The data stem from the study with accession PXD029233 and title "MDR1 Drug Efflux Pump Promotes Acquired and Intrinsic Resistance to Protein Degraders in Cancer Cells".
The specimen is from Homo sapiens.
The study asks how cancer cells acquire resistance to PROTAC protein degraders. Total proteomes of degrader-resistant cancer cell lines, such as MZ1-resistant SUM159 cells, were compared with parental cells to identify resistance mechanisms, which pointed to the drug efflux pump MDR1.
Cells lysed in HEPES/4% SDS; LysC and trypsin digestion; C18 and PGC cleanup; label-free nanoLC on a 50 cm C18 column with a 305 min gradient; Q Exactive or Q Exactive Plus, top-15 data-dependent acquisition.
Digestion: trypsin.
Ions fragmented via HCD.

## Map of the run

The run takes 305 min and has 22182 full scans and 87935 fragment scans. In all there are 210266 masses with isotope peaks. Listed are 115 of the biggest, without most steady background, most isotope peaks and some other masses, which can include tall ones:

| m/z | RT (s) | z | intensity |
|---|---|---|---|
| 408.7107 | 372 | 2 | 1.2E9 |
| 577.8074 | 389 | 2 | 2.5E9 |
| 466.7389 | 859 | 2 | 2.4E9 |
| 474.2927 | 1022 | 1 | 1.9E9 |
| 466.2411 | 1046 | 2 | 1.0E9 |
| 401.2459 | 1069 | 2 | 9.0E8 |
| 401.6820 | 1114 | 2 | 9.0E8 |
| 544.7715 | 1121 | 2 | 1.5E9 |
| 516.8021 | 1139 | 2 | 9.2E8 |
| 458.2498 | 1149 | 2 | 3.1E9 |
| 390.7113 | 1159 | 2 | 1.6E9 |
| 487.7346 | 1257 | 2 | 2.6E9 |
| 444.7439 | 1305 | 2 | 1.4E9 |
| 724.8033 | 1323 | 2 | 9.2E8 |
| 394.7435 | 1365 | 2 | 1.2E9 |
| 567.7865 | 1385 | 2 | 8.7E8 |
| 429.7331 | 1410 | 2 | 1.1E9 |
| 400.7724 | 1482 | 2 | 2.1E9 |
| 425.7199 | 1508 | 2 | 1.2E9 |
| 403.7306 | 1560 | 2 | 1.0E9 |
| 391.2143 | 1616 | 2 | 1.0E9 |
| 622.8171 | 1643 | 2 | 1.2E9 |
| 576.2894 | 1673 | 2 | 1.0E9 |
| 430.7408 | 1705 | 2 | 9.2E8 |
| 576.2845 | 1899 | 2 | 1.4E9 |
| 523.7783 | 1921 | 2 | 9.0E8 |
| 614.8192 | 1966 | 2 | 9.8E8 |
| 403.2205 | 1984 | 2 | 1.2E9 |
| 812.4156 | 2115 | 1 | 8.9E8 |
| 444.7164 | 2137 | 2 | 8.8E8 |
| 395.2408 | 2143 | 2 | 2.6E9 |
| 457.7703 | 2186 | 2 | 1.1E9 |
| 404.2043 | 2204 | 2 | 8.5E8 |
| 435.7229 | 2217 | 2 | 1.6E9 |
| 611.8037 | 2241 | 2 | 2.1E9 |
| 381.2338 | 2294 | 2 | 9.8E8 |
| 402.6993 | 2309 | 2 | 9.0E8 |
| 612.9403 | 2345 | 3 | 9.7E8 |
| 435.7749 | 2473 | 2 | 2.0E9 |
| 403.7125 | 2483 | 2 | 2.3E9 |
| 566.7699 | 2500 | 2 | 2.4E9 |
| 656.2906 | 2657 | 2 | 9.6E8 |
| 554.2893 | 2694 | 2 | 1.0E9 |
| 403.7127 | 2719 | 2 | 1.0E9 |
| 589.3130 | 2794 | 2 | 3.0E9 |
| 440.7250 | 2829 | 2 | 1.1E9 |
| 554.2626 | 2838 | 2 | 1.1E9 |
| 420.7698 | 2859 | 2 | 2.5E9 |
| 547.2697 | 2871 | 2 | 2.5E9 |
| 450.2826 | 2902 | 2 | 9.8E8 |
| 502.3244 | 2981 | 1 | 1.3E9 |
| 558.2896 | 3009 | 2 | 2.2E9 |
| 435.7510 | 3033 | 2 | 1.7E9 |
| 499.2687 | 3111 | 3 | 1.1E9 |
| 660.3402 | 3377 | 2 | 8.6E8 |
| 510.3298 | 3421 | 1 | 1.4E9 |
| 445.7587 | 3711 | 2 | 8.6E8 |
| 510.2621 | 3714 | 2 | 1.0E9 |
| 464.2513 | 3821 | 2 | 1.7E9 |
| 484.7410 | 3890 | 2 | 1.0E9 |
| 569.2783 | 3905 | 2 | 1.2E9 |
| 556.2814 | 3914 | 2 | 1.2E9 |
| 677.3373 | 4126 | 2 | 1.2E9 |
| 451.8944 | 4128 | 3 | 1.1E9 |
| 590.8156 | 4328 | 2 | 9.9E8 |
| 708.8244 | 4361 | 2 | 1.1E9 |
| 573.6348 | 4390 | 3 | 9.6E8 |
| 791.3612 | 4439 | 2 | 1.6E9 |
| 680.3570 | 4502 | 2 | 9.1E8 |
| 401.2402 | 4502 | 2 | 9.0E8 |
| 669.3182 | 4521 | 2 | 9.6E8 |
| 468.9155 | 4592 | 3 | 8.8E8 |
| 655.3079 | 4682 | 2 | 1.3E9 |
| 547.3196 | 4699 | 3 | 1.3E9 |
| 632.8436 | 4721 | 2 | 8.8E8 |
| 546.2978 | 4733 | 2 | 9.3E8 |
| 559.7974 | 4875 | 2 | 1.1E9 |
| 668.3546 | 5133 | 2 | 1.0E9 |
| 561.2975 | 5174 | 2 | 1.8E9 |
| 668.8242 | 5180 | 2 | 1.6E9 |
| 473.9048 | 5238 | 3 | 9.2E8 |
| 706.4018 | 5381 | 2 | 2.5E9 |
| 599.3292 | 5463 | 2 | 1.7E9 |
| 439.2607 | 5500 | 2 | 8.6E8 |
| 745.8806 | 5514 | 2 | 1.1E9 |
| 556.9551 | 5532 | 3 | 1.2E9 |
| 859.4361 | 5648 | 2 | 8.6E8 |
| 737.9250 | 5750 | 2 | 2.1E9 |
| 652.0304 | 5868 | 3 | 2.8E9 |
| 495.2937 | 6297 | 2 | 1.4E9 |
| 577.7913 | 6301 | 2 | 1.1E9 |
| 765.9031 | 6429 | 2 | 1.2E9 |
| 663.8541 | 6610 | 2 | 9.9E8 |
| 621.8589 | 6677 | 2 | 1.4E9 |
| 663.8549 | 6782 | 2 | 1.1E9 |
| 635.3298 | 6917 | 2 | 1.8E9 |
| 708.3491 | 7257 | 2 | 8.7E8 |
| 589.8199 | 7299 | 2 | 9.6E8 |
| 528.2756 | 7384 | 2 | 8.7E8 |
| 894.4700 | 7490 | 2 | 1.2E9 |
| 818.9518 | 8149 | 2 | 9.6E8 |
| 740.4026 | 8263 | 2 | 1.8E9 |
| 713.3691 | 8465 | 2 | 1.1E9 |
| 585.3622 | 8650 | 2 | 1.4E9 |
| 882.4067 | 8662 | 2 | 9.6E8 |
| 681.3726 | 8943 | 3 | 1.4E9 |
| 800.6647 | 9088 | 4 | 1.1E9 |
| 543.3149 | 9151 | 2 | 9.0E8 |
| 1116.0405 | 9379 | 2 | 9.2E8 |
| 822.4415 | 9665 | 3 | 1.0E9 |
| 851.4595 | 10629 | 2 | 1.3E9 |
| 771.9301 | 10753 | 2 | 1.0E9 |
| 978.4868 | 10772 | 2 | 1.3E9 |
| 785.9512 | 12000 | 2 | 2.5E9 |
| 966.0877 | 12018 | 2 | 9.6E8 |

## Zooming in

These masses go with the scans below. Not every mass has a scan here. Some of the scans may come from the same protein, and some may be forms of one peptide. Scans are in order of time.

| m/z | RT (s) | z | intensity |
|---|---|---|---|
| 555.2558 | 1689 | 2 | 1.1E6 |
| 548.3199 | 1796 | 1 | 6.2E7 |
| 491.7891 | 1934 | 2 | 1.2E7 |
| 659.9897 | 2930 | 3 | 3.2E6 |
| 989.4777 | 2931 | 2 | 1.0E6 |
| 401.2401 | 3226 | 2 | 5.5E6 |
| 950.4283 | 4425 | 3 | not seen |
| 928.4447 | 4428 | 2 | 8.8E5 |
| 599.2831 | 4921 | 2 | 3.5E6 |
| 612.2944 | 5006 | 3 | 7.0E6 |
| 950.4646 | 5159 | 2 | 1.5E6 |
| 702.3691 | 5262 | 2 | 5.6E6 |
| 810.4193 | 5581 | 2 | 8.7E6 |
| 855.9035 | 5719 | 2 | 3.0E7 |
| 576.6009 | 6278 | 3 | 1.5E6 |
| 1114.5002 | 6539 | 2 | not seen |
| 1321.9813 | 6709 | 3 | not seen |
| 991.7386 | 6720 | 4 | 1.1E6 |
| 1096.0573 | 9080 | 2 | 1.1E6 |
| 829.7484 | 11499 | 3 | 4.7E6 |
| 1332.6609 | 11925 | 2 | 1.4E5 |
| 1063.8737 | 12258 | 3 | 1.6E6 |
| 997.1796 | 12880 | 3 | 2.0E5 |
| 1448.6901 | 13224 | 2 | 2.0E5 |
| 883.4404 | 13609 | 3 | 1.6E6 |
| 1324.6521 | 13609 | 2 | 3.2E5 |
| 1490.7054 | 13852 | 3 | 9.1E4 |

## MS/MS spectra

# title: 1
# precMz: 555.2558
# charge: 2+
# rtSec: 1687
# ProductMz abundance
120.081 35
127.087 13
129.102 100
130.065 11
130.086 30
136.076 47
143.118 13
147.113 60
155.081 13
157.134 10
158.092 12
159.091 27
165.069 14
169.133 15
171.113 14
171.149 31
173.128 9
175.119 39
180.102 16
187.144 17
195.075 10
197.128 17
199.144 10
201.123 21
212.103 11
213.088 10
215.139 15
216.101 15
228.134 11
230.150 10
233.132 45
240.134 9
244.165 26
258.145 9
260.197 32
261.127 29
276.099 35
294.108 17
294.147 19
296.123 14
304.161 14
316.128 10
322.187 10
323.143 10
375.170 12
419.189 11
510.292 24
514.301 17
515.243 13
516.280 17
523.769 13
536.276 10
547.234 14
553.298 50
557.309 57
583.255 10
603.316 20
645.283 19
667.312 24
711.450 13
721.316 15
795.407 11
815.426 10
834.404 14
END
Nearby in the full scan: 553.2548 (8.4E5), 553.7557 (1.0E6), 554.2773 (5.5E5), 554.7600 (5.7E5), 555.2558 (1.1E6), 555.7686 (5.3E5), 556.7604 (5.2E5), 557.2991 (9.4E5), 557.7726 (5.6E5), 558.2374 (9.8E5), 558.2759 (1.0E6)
Suggested sequence: M[Oxidation]QLAC[Carbamidomethyl]DDLK
ID confidence: 90%
Also possible: none
Fragment assignments:
y1-H2O 129.102
y1-NH3 130.086
y1 147.113
b2-CH4SO 212.103
y2 260.197
b2 276.099
y6 721.316
y7 834.404

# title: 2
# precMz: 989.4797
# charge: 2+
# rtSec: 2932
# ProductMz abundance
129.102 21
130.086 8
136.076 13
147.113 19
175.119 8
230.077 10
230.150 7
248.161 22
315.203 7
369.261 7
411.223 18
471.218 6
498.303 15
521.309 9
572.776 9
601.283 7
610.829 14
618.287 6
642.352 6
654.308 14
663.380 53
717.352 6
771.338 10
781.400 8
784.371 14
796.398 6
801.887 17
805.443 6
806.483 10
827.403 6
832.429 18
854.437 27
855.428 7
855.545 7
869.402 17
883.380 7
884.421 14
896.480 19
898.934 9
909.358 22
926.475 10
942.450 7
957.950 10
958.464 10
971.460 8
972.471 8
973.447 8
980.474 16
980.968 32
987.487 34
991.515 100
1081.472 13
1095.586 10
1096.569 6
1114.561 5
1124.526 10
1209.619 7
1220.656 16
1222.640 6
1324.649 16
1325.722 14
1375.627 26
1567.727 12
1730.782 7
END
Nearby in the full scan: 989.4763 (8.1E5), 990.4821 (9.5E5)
Suggested sequence: RVIESGPDQLNDNEYTK
ID confidence: 99%
Also possible: none
Fragment assignments:
y1-H2O 129.102
y1-NH3 130.086
Imm-Y 136.076
y1 147.113
y2-H2O 230.150
y2 248.161
b3 369.261
y3 411.223
internal DQLN 471.218
b4 498.303
b6 642.352
y5 654.308
b14 2+ 784.371
b8 854.437
y7 883.380
prec-H2O 2+ 980.474
prec-NH3 2+ 980.968
b10 1095.586
y9 1124.526
b11 1209.619
b12 1324.649
y12-H2O 1375.627
b14 1567.727
b15 1730.782

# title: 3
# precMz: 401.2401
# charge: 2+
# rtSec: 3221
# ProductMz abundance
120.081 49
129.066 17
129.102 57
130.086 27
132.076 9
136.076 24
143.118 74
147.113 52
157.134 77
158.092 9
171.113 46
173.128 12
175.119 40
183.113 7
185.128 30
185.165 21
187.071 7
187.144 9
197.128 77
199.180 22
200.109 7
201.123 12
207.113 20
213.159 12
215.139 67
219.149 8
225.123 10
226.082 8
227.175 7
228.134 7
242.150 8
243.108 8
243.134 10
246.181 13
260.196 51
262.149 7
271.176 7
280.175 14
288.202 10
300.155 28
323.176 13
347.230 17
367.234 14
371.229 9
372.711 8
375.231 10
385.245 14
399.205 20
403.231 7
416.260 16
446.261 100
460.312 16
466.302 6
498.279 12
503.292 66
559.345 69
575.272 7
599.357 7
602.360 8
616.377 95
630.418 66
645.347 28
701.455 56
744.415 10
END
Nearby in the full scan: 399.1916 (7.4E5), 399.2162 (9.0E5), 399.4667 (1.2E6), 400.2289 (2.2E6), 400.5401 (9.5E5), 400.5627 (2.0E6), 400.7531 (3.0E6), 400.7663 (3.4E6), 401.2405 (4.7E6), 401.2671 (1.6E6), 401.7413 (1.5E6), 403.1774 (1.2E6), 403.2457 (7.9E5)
Suggested sequence: EILGEIK
ID confidence: 80%
Also possible: none
Fragment assignments:
y1-H2O 129.102
y1-NH3 130.086
y1 147.113
a2 215.139
b2-H2O 225.123
b2 243.134
y2 260.196
y5 2+ 280.175
internal LGE 300.155
y3-H2O 371.229
y4 446.261
y5 559.345
Probably co-isolated: VAGILTVK, 2+, precursor 400.77. Ions: b2 171.113, b3 228.134, y2 246.181, y3 347.230, y4 460.312, y6 630.418, y7 701.455

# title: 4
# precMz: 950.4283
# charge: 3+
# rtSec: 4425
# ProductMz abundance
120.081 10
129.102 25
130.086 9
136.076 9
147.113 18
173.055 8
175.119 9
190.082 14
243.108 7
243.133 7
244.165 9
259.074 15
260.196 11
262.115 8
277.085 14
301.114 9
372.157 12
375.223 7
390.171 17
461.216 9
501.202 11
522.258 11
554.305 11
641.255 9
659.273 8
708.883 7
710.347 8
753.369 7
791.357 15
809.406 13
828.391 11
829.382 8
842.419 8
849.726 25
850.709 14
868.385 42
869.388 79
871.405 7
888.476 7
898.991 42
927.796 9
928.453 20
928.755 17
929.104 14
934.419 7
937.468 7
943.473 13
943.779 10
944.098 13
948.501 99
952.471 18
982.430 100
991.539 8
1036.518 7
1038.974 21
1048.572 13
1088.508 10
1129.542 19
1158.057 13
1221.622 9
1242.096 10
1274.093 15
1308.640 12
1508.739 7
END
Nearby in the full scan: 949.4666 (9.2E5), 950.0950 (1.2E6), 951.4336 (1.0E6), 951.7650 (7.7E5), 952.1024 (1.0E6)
Suggested sequence: DGQPC[Carbamidomethyl]M[Oxidation]DHDRQTGEGVGPQEYTLLK picked at isotope +2
ID confidence: 90%
Also possible: none
Fragment assignments:
y1-H2O 129.102
y1-NH3 130.086
Imm-Y 136.076
y1 147.113
b2 173.055
y2 260.196
b3 301.114
y22 3+ 849.726
y16 2+ 888.476
y17-NH3 2+ 937.468
prec-NH3 3+ 944.098
y8 991.539
y9 1048.572
y22 2+ 1274.093

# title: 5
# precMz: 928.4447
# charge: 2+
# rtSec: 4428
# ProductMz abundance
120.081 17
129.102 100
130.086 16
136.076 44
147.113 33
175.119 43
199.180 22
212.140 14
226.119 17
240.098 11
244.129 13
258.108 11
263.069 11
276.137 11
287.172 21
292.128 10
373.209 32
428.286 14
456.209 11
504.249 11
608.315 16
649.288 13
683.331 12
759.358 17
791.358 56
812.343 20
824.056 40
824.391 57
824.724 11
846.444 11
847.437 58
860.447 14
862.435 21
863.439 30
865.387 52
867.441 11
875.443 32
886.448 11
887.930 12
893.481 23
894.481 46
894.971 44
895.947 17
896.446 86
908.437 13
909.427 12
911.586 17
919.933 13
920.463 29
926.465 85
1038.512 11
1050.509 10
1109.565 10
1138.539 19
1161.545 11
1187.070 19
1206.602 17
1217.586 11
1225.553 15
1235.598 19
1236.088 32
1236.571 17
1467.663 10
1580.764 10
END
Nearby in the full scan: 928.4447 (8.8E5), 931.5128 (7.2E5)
Suggested sequence: KM[Oxidation]IDAGDALIYM[Oxidation]EPEK
ID confidence: 99%
Also possible: none
Fragment assignments:
y1-H2O 129.102
y1-NH3 130.086
Imm-Y 136.076
y1 147.113
b2-CH4SO 212.140
b2 276.137
y3 373.209
b4 504.249
y5 649.288
y6 812.343
prec-CH4SO 2+ 896.446
prec-NH3 2+ 919.933
y8 1038.512
y9 1109.565
y13 1467.663

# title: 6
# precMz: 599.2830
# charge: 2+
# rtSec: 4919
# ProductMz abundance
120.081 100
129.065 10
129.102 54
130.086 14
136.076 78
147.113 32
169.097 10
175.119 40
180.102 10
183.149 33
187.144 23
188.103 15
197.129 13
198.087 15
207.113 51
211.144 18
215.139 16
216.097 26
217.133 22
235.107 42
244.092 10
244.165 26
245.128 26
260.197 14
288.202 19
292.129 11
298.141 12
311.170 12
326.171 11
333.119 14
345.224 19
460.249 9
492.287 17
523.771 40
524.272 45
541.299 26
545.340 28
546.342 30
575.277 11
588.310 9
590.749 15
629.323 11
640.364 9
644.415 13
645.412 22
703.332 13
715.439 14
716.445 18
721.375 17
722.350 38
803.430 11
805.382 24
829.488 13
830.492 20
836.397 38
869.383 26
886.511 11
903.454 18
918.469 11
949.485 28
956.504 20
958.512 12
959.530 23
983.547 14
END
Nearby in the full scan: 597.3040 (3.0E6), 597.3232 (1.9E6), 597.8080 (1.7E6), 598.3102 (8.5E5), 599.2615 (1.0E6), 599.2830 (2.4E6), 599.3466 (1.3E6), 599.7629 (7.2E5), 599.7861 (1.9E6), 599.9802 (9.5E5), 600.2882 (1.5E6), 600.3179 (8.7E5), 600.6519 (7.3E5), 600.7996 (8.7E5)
Suggested sequence: NTIM[Oxidation]FDDIGR
ID confidence: 99%
Also possible: none
Fragment assignments:
Imm-F 120.081
y1 175.119
a2 188.103
b2-H2O 198.087
b2 216.097
b3-H2O 311.170
y3 345.224
y4 460.249
y5 575.277
y6 722.350
y7-CH4SO 805.382
y7 869.383
y8-CH4SO 918.469

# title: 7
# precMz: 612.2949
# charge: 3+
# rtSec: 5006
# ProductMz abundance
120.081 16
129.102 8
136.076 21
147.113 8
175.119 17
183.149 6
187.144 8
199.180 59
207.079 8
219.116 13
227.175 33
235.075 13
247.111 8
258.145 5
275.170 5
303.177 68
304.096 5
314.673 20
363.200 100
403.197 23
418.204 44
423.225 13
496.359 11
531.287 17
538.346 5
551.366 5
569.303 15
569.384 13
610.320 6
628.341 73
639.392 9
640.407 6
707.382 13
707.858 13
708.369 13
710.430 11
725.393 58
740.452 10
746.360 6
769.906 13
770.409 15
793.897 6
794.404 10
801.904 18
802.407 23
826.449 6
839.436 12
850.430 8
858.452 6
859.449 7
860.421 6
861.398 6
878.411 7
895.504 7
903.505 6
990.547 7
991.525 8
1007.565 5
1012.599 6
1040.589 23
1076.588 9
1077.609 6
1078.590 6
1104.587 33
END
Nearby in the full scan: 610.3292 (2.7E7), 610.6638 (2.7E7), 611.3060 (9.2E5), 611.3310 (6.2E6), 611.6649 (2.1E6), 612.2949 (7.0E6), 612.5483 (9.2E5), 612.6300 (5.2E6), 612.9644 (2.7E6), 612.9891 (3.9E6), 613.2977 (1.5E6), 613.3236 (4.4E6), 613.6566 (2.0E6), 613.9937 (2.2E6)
Suggested sequence: M[Oxidation]SSVFEDQNAATHLIR
ID confidence: 90%
Also possible: none
Fragment assignments:
Imm-F 120.081
y1 175.119
a2 207.079
b2 235.075
b3-H2O 304.096
y4 538.346
y5 639.392
y12 2+ 707.858
y6 710.430
y8 895.504

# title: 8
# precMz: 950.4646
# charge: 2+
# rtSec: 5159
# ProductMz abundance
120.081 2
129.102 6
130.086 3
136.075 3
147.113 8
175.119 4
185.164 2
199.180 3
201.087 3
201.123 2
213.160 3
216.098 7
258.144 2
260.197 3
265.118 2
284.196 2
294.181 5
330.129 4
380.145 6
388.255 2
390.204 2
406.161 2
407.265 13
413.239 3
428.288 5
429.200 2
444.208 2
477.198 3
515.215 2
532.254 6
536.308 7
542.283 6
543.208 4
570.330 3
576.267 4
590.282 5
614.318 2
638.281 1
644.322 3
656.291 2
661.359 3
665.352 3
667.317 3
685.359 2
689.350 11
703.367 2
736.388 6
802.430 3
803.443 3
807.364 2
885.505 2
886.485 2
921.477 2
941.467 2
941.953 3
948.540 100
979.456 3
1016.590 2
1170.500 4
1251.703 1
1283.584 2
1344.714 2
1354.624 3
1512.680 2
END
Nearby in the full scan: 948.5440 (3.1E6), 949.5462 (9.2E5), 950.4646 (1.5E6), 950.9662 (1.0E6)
Suggested sequence: [Gln->pyro-Glu]-QRTNPSPTNPFSSDLQK
ID confidence: 90%
Also possible: none
Fragment assignments:
Imm-F 120.081
y1-H2O 129.102
y1-NH3 130.086
y1 147.113
y2-NH3 258.144
y3 388.255
b6 667.317
y8 921.477
prec-H2O 2+ 941.467
prec-NH3 2+ 941.953
b9 979.456
b14 1512.680

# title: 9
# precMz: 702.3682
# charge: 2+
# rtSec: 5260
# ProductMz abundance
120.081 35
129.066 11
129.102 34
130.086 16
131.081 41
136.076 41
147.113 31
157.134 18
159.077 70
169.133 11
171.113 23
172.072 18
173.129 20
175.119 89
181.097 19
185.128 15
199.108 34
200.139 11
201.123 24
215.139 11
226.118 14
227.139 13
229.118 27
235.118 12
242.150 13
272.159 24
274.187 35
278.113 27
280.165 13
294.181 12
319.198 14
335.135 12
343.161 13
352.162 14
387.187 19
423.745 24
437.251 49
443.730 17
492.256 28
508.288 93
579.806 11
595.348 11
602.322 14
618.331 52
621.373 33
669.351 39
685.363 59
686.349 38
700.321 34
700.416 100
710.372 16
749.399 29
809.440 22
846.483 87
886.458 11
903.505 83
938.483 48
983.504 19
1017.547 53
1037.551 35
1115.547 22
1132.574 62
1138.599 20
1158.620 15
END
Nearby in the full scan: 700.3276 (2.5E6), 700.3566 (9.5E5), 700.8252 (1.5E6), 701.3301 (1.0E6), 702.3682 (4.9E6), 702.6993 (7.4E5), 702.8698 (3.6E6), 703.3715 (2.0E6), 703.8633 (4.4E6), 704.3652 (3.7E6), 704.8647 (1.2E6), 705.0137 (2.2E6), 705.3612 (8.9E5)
Suggested sequence: SALDNGPQIAYVR
ID confidence: 99%
Also possible: none
Fragment assignments:
a2 131.081
Imm-Y 136.076
internal AL-CO 157.134
b2 159.077
internal NG 172.072
y1 175.119
internal AL 185.128
internal LD-CO 201.123
internal PQ 226.118
internal LD 229.118
internal QI 242.150
b3 272.159
y2 274.187
internal LDN 343.161
b4 387.187
y7 2+ 423.745
y3 437.251
y4 508.288
y5 621.373
y7 846.483
y8 903.505
y9 1017.547
y10-NH3 1115.547
y10 1132.574

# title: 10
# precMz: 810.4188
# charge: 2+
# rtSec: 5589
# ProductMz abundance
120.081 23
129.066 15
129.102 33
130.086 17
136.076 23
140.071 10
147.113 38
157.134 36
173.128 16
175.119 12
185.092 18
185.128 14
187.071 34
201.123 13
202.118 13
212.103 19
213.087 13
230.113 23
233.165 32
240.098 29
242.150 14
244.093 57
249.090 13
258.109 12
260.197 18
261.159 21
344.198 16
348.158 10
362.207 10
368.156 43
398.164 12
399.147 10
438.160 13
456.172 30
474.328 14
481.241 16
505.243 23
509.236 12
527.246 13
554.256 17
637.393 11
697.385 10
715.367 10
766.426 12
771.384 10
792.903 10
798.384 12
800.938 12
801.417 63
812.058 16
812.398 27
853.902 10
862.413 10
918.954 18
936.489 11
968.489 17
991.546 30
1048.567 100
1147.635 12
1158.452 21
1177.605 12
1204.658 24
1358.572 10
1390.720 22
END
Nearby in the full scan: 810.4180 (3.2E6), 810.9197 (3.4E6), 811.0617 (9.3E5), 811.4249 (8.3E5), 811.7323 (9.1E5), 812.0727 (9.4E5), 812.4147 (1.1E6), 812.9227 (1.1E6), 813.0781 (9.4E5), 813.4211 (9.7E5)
Suggested sequence: QTGEGVGPQEYTLLK
ID confidence: 99%
Also possible: none
Fragment assignments:
y1-H2O 129.102
y1-NH3 130.086
Imm-Y 136.076
y1 147.113
internal GE 187.071
a2 202.118
b2-H2O 212.103
b2-NH3 213.087
b2 230.113
internal QE-H2O 240.098
internal GEG 244.093
internal QE 258.109
y2 260.197
b4-H2O 398.164
b4-NH3 399.147
b5-NH3 456.172
y4 474.328
b6-H2O 554.256
y5 637.393
prec-H2O 2+ 801.417
y8 991.546
y9 1048.567
y10 1147.635
y11 1204.658
y13 1390.720

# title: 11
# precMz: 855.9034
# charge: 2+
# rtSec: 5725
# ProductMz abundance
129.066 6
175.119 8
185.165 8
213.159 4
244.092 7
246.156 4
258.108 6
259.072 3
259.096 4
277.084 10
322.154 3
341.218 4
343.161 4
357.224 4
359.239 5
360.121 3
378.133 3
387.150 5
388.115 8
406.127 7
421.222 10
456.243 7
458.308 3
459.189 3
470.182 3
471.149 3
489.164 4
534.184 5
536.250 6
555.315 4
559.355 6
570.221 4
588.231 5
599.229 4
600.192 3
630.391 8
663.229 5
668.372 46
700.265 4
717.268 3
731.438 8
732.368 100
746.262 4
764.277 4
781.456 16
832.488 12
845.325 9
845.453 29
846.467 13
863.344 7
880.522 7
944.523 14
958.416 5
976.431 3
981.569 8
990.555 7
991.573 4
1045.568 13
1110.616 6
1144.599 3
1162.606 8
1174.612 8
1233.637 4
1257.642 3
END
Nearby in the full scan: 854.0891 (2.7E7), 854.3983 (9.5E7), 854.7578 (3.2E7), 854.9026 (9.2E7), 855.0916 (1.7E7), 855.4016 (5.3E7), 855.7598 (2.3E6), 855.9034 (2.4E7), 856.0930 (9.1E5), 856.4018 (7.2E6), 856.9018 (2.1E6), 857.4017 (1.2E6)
Suggested sequence: unassigned
A peptide near this m/z would explain some peaks: GAEEM[Oxidation]ETVIPVDVM[Oxidation]R, 2+, precursor 854.40. Ions: b2 129.066, y1 175.119, b3 258.108, y2 322.154, b4 387.150, y3 421.222, b5 534.184, y4 536.250, b6 663.229, y6 732.368, b7 764.277, y7 845.453, b8 863.344, y8 944.523, b9 976.431, y9 1045.568, y10 1174.612

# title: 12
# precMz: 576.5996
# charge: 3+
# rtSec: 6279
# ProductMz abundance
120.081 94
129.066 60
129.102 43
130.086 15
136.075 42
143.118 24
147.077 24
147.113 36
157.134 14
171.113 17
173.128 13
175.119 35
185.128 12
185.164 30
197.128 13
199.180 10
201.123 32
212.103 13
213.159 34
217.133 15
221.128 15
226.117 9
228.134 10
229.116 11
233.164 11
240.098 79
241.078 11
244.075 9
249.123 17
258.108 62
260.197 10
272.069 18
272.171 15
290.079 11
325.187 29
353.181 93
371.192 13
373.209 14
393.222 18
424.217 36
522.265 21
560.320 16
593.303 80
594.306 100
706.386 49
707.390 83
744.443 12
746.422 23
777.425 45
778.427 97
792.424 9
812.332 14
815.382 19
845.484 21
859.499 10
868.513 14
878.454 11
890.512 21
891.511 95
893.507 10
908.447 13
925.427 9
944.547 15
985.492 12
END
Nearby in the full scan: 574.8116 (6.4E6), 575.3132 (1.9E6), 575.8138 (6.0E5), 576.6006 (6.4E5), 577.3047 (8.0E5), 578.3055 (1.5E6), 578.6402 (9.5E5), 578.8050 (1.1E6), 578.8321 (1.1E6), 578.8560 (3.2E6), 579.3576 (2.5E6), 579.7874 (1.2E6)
Suggested sequence: M[Oxidation]IDAGDALIYM[Oxidation]EPEK
ID confidence: 60%
Also possible: none
Fragment assignments:
y1-H2O 129.102
y1-NH3 130.086
Imm-Y 136.075
y1 147.113
b2-CH4SO 197.128
y3 373.209
y7 925.427

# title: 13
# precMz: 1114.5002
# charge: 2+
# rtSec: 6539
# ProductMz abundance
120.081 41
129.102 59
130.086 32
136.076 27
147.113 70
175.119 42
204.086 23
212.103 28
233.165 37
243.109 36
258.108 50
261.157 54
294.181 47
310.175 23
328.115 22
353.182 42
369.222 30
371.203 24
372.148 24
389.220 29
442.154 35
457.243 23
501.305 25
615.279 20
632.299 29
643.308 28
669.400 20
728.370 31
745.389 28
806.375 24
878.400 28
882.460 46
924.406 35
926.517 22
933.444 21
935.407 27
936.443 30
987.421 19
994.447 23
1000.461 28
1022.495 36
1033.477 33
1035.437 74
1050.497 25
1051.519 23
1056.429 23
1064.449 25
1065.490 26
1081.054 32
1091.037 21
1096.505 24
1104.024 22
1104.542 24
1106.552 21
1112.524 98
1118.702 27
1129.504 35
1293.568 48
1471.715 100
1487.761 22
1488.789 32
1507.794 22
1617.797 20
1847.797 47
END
Suggested sequence: ELQENQDEIENM[Oxidation]MNSIFK
ID confidence: 50%
Also possible: ELQENQDEIENMM[Dioxidation]NAIFK (confidence 5%)
Fragment assignments under the best match:
Imm-F 120.081
y1-H2O 129.102
y1-NH3 130.086
y1 147.113
y2 294.181
b3-H2O 353.182
y8 1000.461
y9 1129.504

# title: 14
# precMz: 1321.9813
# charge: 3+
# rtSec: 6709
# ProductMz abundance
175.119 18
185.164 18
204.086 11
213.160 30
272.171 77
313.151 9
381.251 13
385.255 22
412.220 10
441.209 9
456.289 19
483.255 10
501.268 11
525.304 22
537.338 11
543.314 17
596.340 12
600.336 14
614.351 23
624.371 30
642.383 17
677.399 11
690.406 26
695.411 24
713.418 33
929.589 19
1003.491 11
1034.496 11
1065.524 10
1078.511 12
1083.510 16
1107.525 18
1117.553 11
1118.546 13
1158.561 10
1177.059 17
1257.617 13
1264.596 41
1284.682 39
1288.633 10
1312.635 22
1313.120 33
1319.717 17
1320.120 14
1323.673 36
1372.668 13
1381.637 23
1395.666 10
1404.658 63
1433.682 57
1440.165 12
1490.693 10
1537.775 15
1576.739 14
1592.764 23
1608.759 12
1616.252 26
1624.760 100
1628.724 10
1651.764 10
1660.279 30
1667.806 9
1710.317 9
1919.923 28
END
Suggested sequence: IVVGSSVAPGNTAPSPSSPTSPTSDATTSLEM[Oxidation]NNPHAIPR picked at isotope +3
ID confidence: 90%
Also possible: none
Fragment assignments:
y1 175.119
a2 185.164
b2 213.160
y2 272.171
y3 385.255
internal PGNTA 441.209
b6-H2O 525.304
b6 543.314
b7-H2O 624.371
b7 642.383
y6 690.406
b8-H2O 695.411
b8 713.418
y19 2+ 1034.496
y9 1065.524
y22 2+ 1177.059
y27-CH4SO 2+ 1372.668
y27 2+ 1404.658
y28 2+ 1440.165
y29 2+ 1490.693
y32-CH4SO 2+ 1592.764
y32-NH3 2+ 1616.252
y32 2+ 1624.760
y33-NH3 2+ 1651.764
y33 2+ 1660.279
y15 1667.806

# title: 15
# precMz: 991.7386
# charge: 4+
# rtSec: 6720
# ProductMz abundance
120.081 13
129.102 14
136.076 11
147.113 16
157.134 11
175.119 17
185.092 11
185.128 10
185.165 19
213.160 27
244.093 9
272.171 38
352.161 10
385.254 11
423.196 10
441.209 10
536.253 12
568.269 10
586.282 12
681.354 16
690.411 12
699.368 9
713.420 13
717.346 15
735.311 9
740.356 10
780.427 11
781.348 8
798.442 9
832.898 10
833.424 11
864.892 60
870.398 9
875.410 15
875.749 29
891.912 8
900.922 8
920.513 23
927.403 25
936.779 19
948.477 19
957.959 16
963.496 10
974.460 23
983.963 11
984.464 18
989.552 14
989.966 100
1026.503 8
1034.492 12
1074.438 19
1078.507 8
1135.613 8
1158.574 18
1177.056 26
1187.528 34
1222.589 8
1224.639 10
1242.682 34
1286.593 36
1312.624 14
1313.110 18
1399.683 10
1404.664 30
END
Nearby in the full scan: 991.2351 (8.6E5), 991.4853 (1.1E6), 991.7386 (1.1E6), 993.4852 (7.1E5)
Suggested sequence: IVVGSSVAPGNTAPSPSSPTSPTSDATTSLEM[Oxidation]NNPHAIPR picked at isotope +3
ID confidence: 85%
Also possible: none
Fragment assignments:
y1 175.119
a2 185.165
b2 213.160
y2 272.171
y3 385.254
internal PGNTA 441.209
y6 690.411
b8 713.420
y25 3+ 875.410
y25 3+ 13C 875.749
y16 2+ 891.912
y27 3+ 936.779
y19 2+ 1034.492
b13-H2O 1135.613
y22 2+ 1177.056
y25 2+ 1312.624
y27 2+ 1404.664

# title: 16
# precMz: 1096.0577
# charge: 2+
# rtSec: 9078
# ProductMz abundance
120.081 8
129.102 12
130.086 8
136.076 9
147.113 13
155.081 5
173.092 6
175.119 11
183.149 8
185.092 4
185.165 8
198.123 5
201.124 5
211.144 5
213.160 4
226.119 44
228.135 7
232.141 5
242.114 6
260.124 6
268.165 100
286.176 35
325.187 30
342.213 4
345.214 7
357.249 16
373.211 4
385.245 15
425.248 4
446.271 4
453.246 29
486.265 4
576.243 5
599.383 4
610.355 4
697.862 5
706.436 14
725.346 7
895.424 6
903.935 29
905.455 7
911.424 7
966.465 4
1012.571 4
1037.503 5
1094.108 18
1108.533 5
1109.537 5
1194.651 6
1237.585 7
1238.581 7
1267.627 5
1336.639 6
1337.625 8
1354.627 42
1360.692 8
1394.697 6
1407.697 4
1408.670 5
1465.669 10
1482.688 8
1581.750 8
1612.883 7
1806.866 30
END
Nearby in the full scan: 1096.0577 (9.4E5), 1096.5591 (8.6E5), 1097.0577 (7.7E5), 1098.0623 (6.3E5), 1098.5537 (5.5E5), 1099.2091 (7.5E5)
Suggested sequence: ATLVPQVQPSTSAWTTNFDK
ID confidence: 90%
Also possible: none
Fragment assignments:
Imm-F 120.081
y1-H2O 129.102
y1-NH3 130.086
y1 147.113
b2-H2O 155.081
b2 173.092
internal PS 185.092
internal LV-CO 185.165
internal PQ-CO 198.123
internal LV 213.160
internal PQ 226.119
internal QV 228.135
internal TSA-H2O 242.114
internal TSA 260.124
b3-H2O 268.165
b3 286.176
internal VPQ 325.187
a4 357.249
b4 385.245
internal PQVQ 453.246
b6 610.355
y6 725.346
y16-NH3 2+ 895.424
y16 2+ 903.935
y7 911.424
y12 1354.627
y13-NH3 1465.669
y13 1482.688
y14 1581.750
y16 1806.866

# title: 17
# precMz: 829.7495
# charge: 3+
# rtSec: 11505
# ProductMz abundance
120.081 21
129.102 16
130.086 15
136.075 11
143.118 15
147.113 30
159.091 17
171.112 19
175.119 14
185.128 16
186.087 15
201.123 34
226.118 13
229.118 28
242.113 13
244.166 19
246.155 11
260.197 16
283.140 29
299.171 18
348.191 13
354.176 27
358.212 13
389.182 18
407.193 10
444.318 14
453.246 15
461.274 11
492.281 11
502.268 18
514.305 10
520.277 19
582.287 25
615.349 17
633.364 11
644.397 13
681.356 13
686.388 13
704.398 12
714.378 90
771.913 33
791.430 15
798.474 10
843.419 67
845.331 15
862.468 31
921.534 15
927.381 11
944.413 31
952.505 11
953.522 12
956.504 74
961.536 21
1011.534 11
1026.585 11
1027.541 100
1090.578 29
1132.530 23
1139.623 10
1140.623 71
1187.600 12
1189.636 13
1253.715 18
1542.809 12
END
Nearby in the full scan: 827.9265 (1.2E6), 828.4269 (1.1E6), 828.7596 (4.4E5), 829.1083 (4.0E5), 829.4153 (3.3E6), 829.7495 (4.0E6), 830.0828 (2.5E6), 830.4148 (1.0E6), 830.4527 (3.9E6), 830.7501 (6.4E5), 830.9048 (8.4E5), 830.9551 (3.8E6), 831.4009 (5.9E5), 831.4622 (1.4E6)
Suggested sequence: no peptide assigned

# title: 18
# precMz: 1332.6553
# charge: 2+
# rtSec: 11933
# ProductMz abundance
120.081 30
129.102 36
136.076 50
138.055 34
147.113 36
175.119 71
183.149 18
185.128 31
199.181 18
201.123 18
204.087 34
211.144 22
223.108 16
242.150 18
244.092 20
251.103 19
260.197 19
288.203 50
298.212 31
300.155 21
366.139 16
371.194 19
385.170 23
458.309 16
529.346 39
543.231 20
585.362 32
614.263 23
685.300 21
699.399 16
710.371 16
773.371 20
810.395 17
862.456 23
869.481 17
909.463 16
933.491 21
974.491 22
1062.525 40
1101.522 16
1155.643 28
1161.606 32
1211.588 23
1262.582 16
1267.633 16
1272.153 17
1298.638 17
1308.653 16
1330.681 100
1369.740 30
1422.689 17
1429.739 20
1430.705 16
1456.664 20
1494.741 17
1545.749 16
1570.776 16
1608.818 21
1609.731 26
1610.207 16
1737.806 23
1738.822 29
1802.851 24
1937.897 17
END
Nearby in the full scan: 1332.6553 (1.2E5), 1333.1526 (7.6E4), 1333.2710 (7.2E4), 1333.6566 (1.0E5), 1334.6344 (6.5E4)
Suggested sequence: LALADAGDTVEDANFVEAM[Oxidation]ADAGILR
ID confidence: 90%
Also possible: none
Fragment assignments:
Imm-F 120.081
y1 175.119
b2 185.128
internal AGI 242.150
internal DAG 244.092
y2 288.203
b3 298.212
internal LAD 300.155
internal ALAD 371.194
y4 458.309
y5 529.346
b9-H2O 810.395
y8 862.456
y9-CH4SO 869.481
b10-H2O 909.463
y9 933.491
y10 1062.525
y11 1161.606
y12 1308.653
y13 1422.689
y14-CH4SO 1429.739
y16 1737.806
y16 13C 1738.822
b18 1802.851
y18 1937.897

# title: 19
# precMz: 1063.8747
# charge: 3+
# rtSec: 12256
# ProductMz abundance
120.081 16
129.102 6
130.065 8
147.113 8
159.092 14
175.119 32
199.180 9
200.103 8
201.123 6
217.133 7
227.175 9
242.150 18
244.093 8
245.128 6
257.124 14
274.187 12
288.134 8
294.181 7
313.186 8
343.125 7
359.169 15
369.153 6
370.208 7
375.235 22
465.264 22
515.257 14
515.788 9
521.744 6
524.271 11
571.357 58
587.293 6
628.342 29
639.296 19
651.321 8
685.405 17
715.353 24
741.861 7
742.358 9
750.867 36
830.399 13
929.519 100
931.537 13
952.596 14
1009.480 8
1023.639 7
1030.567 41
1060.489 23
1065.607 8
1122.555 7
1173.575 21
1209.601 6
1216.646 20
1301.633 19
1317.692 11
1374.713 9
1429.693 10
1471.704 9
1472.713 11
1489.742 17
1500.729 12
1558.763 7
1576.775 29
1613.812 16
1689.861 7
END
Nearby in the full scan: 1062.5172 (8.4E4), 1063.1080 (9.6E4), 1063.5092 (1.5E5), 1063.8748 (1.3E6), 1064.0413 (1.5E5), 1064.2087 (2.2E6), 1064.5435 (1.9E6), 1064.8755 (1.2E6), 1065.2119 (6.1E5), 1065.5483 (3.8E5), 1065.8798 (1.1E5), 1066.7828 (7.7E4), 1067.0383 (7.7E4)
Suggested sequence: DRSGVISDTELQQALSN[Deamidated]GTWTPFNPVTVR
ID confidence: 98%
Also possible: none
Fragment assignments:
Imm-F 120.081
Imm-W 159.092
y1 175.119
internal QA 200.103
internal IS 201.123
internal PF-CO 217.133
internal LQ 242.150
internal PF 245.128
internal QQ 257.124
y2 274.187
internal TW 288.134
internal QAL 313.186
b3 359.169
internal LQQ 370.208
y3 375.235
y8 2+ 465.264
b5 515.257
y9 2+ 515.788
b10-H2O 2+ 521.744
y5 571.357
b11 2+ 587.293
b6 628.342
b12 2+ 651.321
y6 685.405
b13 2+ 715.353
b14-H2O 2+ 741.861
b14-NH3 2+ 742.358
b14 2+ 750.867
b8 830.399
y8 929.519
y9 1030.567
b10 1060.489
b11 1173.575
y10 1216.646
b12 1301.633
y11 1317.692
y12 1374.713
b13 1429.693
y13-NH3 1472.713
y13 1489.742
b14 1500.729
y14-H2O 1558.763
y14 1576.775
b15 1613.812
y15 1689.861

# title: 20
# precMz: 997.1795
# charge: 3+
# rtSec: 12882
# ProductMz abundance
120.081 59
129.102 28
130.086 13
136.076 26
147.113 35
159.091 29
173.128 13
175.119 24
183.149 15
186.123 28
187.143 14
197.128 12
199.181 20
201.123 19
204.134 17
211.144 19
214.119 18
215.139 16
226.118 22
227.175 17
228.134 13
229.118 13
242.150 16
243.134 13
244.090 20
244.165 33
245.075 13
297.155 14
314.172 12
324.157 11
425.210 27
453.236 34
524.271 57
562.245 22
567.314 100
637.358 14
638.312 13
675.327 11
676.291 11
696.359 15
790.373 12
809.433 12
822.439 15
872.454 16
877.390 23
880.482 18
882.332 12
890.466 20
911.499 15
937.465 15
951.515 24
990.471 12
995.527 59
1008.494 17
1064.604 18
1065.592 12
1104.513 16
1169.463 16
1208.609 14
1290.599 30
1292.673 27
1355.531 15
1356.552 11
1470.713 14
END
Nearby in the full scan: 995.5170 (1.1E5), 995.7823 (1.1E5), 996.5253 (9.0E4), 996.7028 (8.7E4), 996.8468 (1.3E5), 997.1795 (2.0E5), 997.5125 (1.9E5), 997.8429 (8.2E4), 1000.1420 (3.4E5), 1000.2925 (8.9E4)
Suggested sequence: TILM[Oxidation]QSSLPQAQLASIWNLSDIDQDGK picked at isotope +1
ID confidence: 85%
Also possible: none
Fragment assignments:
y1-H2O 129.102
y1-NH3 130.086
y1 147.113
Imm-W 159.091
y2-H2O 186.123
a2 187.143
b2-H2O 197.128
y2 204.134
b2 215.139
internal PQA 297.155
y5 562.245
y6 675.327
b8-H2O 872.454
y8 877.390
b8 890.466
y17 2+ 937.465
y9 990.471
y10 1104.513
y11 1290.599

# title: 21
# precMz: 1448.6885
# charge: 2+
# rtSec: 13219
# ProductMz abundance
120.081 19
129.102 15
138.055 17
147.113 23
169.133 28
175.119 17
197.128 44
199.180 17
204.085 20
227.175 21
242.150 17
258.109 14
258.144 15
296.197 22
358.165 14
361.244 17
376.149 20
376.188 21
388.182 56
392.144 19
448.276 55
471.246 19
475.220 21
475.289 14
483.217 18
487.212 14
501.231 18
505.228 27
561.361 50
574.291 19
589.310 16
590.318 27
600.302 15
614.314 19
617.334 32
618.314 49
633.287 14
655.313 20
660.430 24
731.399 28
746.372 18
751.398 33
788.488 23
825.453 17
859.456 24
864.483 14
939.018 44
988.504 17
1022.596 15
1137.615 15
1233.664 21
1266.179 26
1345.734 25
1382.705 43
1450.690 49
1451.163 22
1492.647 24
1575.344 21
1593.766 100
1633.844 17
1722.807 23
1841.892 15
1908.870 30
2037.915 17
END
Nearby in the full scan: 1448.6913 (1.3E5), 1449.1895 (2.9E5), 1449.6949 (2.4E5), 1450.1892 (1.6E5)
Suggested sequence: LLEDFLQEGEEPDEDDAYQVLSTLK
ID confidence: 99%
Also possible: none
Fragment assignments:
Imm-F 120.081
y1-H2O 129.102
y1 147.113
a2 199.180
b2 227.175
y3 361.244
internal DFL 376.188
internal EDF 392.144
y4 448.276
b4 471.246
internal LEDF 505.228
y5 561.361
a5 590.318
b5-H2O 600.302
b5 618.314
y6 660.430
b6 731.399
y7 788.488
b7 859.456
b8 988.504
y9 1022.596
y10 1137.615
y14 1593.766
y15 1722.807
y17 1908.870
y18 2037.915

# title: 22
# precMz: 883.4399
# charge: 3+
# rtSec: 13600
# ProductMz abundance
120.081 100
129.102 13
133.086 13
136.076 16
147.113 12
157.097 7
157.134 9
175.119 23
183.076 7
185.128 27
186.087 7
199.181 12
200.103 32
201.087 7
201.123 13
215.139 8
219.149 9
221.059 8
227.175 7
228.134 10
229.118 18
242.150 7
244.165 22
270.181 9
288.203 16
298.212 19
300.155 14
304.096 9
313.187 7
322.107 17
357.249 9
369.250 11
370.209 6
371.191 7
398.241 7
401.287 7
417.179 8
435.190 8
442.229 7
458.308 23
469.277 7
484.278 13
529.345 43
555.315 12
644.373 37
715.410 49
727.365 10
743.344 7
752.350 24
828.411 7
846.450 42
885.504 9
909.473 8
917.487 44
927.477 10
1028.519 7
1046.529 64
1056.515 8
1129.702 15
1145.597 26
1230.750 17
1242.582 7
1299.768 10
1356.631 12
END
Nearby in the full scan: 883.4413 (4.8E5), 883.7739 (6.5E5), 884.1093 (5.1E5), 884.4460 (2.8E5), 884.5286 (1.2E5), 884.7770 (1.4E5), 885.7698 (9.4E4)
Compared with scan 18, this peptide measures about 16.00 Da lighter. Recurring here: that scan's b2, b3, y1, y2, y4 and y5. Shifted by that mass: that scan's y8 to 846.450, y9 to 917.487, y10 to 1046.529, y11 to 1145.597.
Suggested sequence: LALADAGDTVEDANFVEAMADAGILR
ID confidence: 99%
Also possible: none
Fragment assignments:
Imm-F 120.081
a2 157.134
y1 175.119
internal EA-H2O 183.076
b2 185.128
internal AN 186.087
internal IL-CO 199.181
internal EA 201.087
internal TV 201.123
internal IL 227.175
internal VE 229.118
internal AGI 242.150
y2 288.203
b3 298.212
internal LAD 300.155
b4 369.250
internal ALAD 371.191
y3 401.287
y4 458.308
b5 484.278
y5 529.345
b6 555.315
y6 644.373
y7 715.410
b8 727.365
b9 828.411
y8 846.450
b10-H2O 909.473
y9 917.487
b10 927.477
y10-H2O 1028.519
y10 1046.529
b11 1056.515
y11 1145.597
b13 1242.582
b14 1356.631

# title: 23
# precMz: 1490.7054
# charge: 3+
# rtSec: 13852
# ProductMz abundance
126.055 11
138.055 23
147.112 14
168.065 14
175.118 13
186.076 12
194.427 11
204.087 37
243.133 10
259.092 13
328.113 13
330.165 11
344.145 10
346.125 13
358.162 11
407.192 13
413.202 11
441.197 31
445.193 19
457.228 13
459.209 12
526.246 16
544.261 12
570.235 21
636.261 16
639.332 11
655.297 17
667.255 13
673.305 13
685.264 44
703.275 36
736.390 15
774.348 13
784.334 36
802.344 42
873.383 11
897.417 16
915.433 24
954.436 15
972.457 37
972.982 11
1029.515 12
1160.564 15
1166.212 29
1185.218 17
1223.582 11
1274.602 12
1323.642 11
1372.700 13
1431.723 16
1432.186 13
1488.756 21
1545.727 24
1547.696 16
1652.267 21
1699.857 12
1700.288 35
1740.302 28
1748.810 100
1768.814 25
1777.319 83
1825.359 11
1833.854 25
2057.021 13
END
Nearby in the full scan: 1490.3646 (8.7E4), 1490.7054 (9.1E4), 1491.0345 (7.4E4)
Suggested sequence: EESLEDVLGPPPDNDDVVNDFDIEDEVVEVENREENLLK picked at isotope +2
ID confidence: 90%
Also possible: none
Fragment assignments:
y1 147.112
internal LE 243.133
b2 259.092
b3-H2O 328.113
internal ESL 330.165
internal EDV 344.145
b3 346.125
internal LED 358.162
internal PPPD 407.192
b4-H2O 441.197
internal SLED 445.193
internal LEDV 457.228
b4 459.209
b5-H2O 570.235
internal PPPDND 636.261
b6-H2O 685.264
b6 703.275
y12 2+ 736.390
a7 774.348
b7-H2O 784.334
b7 802.344
b8-H2O 897.417
b8 915.433
b9-H2O 954.436
b9 972.457
y21 2+ 1274.602
y11 1372.700
y26 2+ 1545.727
y14 1699.857
y29 2+ 1700.288
y30-NH3 2+ 1740.302
y30 2+ 1748.810
y31-NH3 2+ 1768.814
y31 2+ 1777.319
y32-NH3 2+ 1825.359
y32 2+ 1833.854
y17 2057.021

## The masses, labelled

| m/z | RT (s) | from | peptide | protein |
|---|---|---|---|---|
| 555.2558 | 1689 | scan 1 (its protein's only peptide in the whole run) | M[Oxidation]QLAC[Carbamidomethyl]DDLK | TTC39C (rests on one peptide) |
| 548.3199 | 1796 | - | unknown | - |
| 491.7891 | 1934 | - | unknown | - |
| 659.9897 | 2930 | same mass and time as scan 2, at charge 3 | RVIESGPDQLNDNEYTK | PDP1 |
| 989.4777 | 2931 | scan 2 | RVIESGPDQLNDNEYTK | PDP1 |
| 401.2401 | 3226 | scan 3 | EILGEIK (uncertain) | ITCH (or a close relative), if the peptide is right |
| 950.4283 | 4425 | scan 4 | DGQPC[Carbamidomethyl]M[Oxidation]DHDRQTGEGVGPQEYTLLK picked at isotope +2 | LARS1 |
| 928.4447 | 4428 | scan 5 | KM[Oxidation]IDAGDALIYM[Oxidation]EPEK | LARS1 |
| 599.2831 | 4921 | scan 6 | NTIM[Oxidation]FDDIGR | UBLCP1 |
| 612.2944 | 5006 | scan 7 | M[Oxidation]SSVFEDQNAATHLIR | PDP1 |
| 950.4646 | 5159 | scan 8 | [Gln->pyro-Glu]-QRTNPSPTNPFSSDLQK | NUMB |
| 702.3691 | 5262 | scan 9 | SALDNGPQIAYVR | ITCH |
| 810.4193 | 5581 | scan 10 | QTGEGVGPQEYTLLK | LARS1 |
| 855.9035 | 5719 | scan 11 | unknown | - |
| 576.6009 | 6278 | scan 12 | M[Oxidation]IDAGDALIYM[Oxidation]EPEK (uncertain) | LARS1, if the peptide is right |
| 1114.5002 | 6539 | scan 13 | ELQENQDEIENM[Oxidation]MNSIFK (only a guess) | - |
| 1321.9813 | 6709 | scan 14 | IVVGSSVAPGNTAPSPSSPTSPTSDATTSLEM[Oxidation]NNPHAIPR picked at isotope +3 | NUMB |
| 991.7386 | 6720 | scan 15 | IVVGSSVAPGNTAPSPSSPTSPTSDATTSLEM[Oxidation]NNPHAIPR picked at isotope +3 | NUMB |
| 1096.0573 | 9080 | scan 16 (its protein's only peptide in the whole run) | ATLVPQVQPSTSAWTTNFDK | ZNF830 (rests on one peptide) |
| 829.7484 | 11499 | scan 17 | unknown | - |
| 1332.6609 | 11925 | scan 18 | LALADAGDTVEDANFVEAM[Oxidation]ADAGILR | LARS1 |
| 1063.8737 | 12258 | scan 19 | DRSGVISDTELQQALSN[Deamidated]GTWTPFNPVTVR | PDCD6 |
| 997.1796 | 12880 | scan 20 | TILM[Oxidation]QSSLPQAQLASIWNLSDIDQDGK picked at isotope +1 | ITSN1 |
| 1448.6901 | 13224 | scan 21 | LLEDFLQEGEEPDEDDAYQVLSTLK | STAG2 |
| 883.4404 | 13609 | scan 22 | LALADAGDTVEDANFVEAMADAGILR | LARS1 |
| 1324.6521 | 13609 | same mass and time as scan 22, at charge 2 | LALADAGDTVEDANFVEAMADAGILR | LARS1 |
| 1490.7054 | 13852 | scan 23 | EESLEDVLGPPPDNDDVVNDFDIEDEVVEVENREENLLK picked at isotope +2 | UBLCP1 |

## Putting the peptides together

- Scans 2 and 7: 2 peptides of [Pyruvate dehydrogenase [acetyl-transferring]]-phosphatase 1, mitochondrial (PDP1, Q9P0J1). These scans cover residues 367-383 and 469-484 of its 537 residues.
- Scans 4, 5, 10, 18 and 22: 4 peptides of Leucine--tRNA ligase, cytoplasmic (LARS1, Q9P2J5). These scans cover residues 244-268, 497-512 and 741-766 of its 1176 residues. Scan 12 may belong here too.
- Scans 6 and 23: 2 peptides of Ubiquitin-like domain-containing CTD phosphatase 1 (UBLCP1, Q8WVY7). These scans cover residues 79-117 and 247-256 of its 318 residues.
- Scans 8, 14 and 15: 2 peptides of Protein numb homolog (NUMB, P49757). These scans cover residues 224-263 and 629-645 of its 651 residues.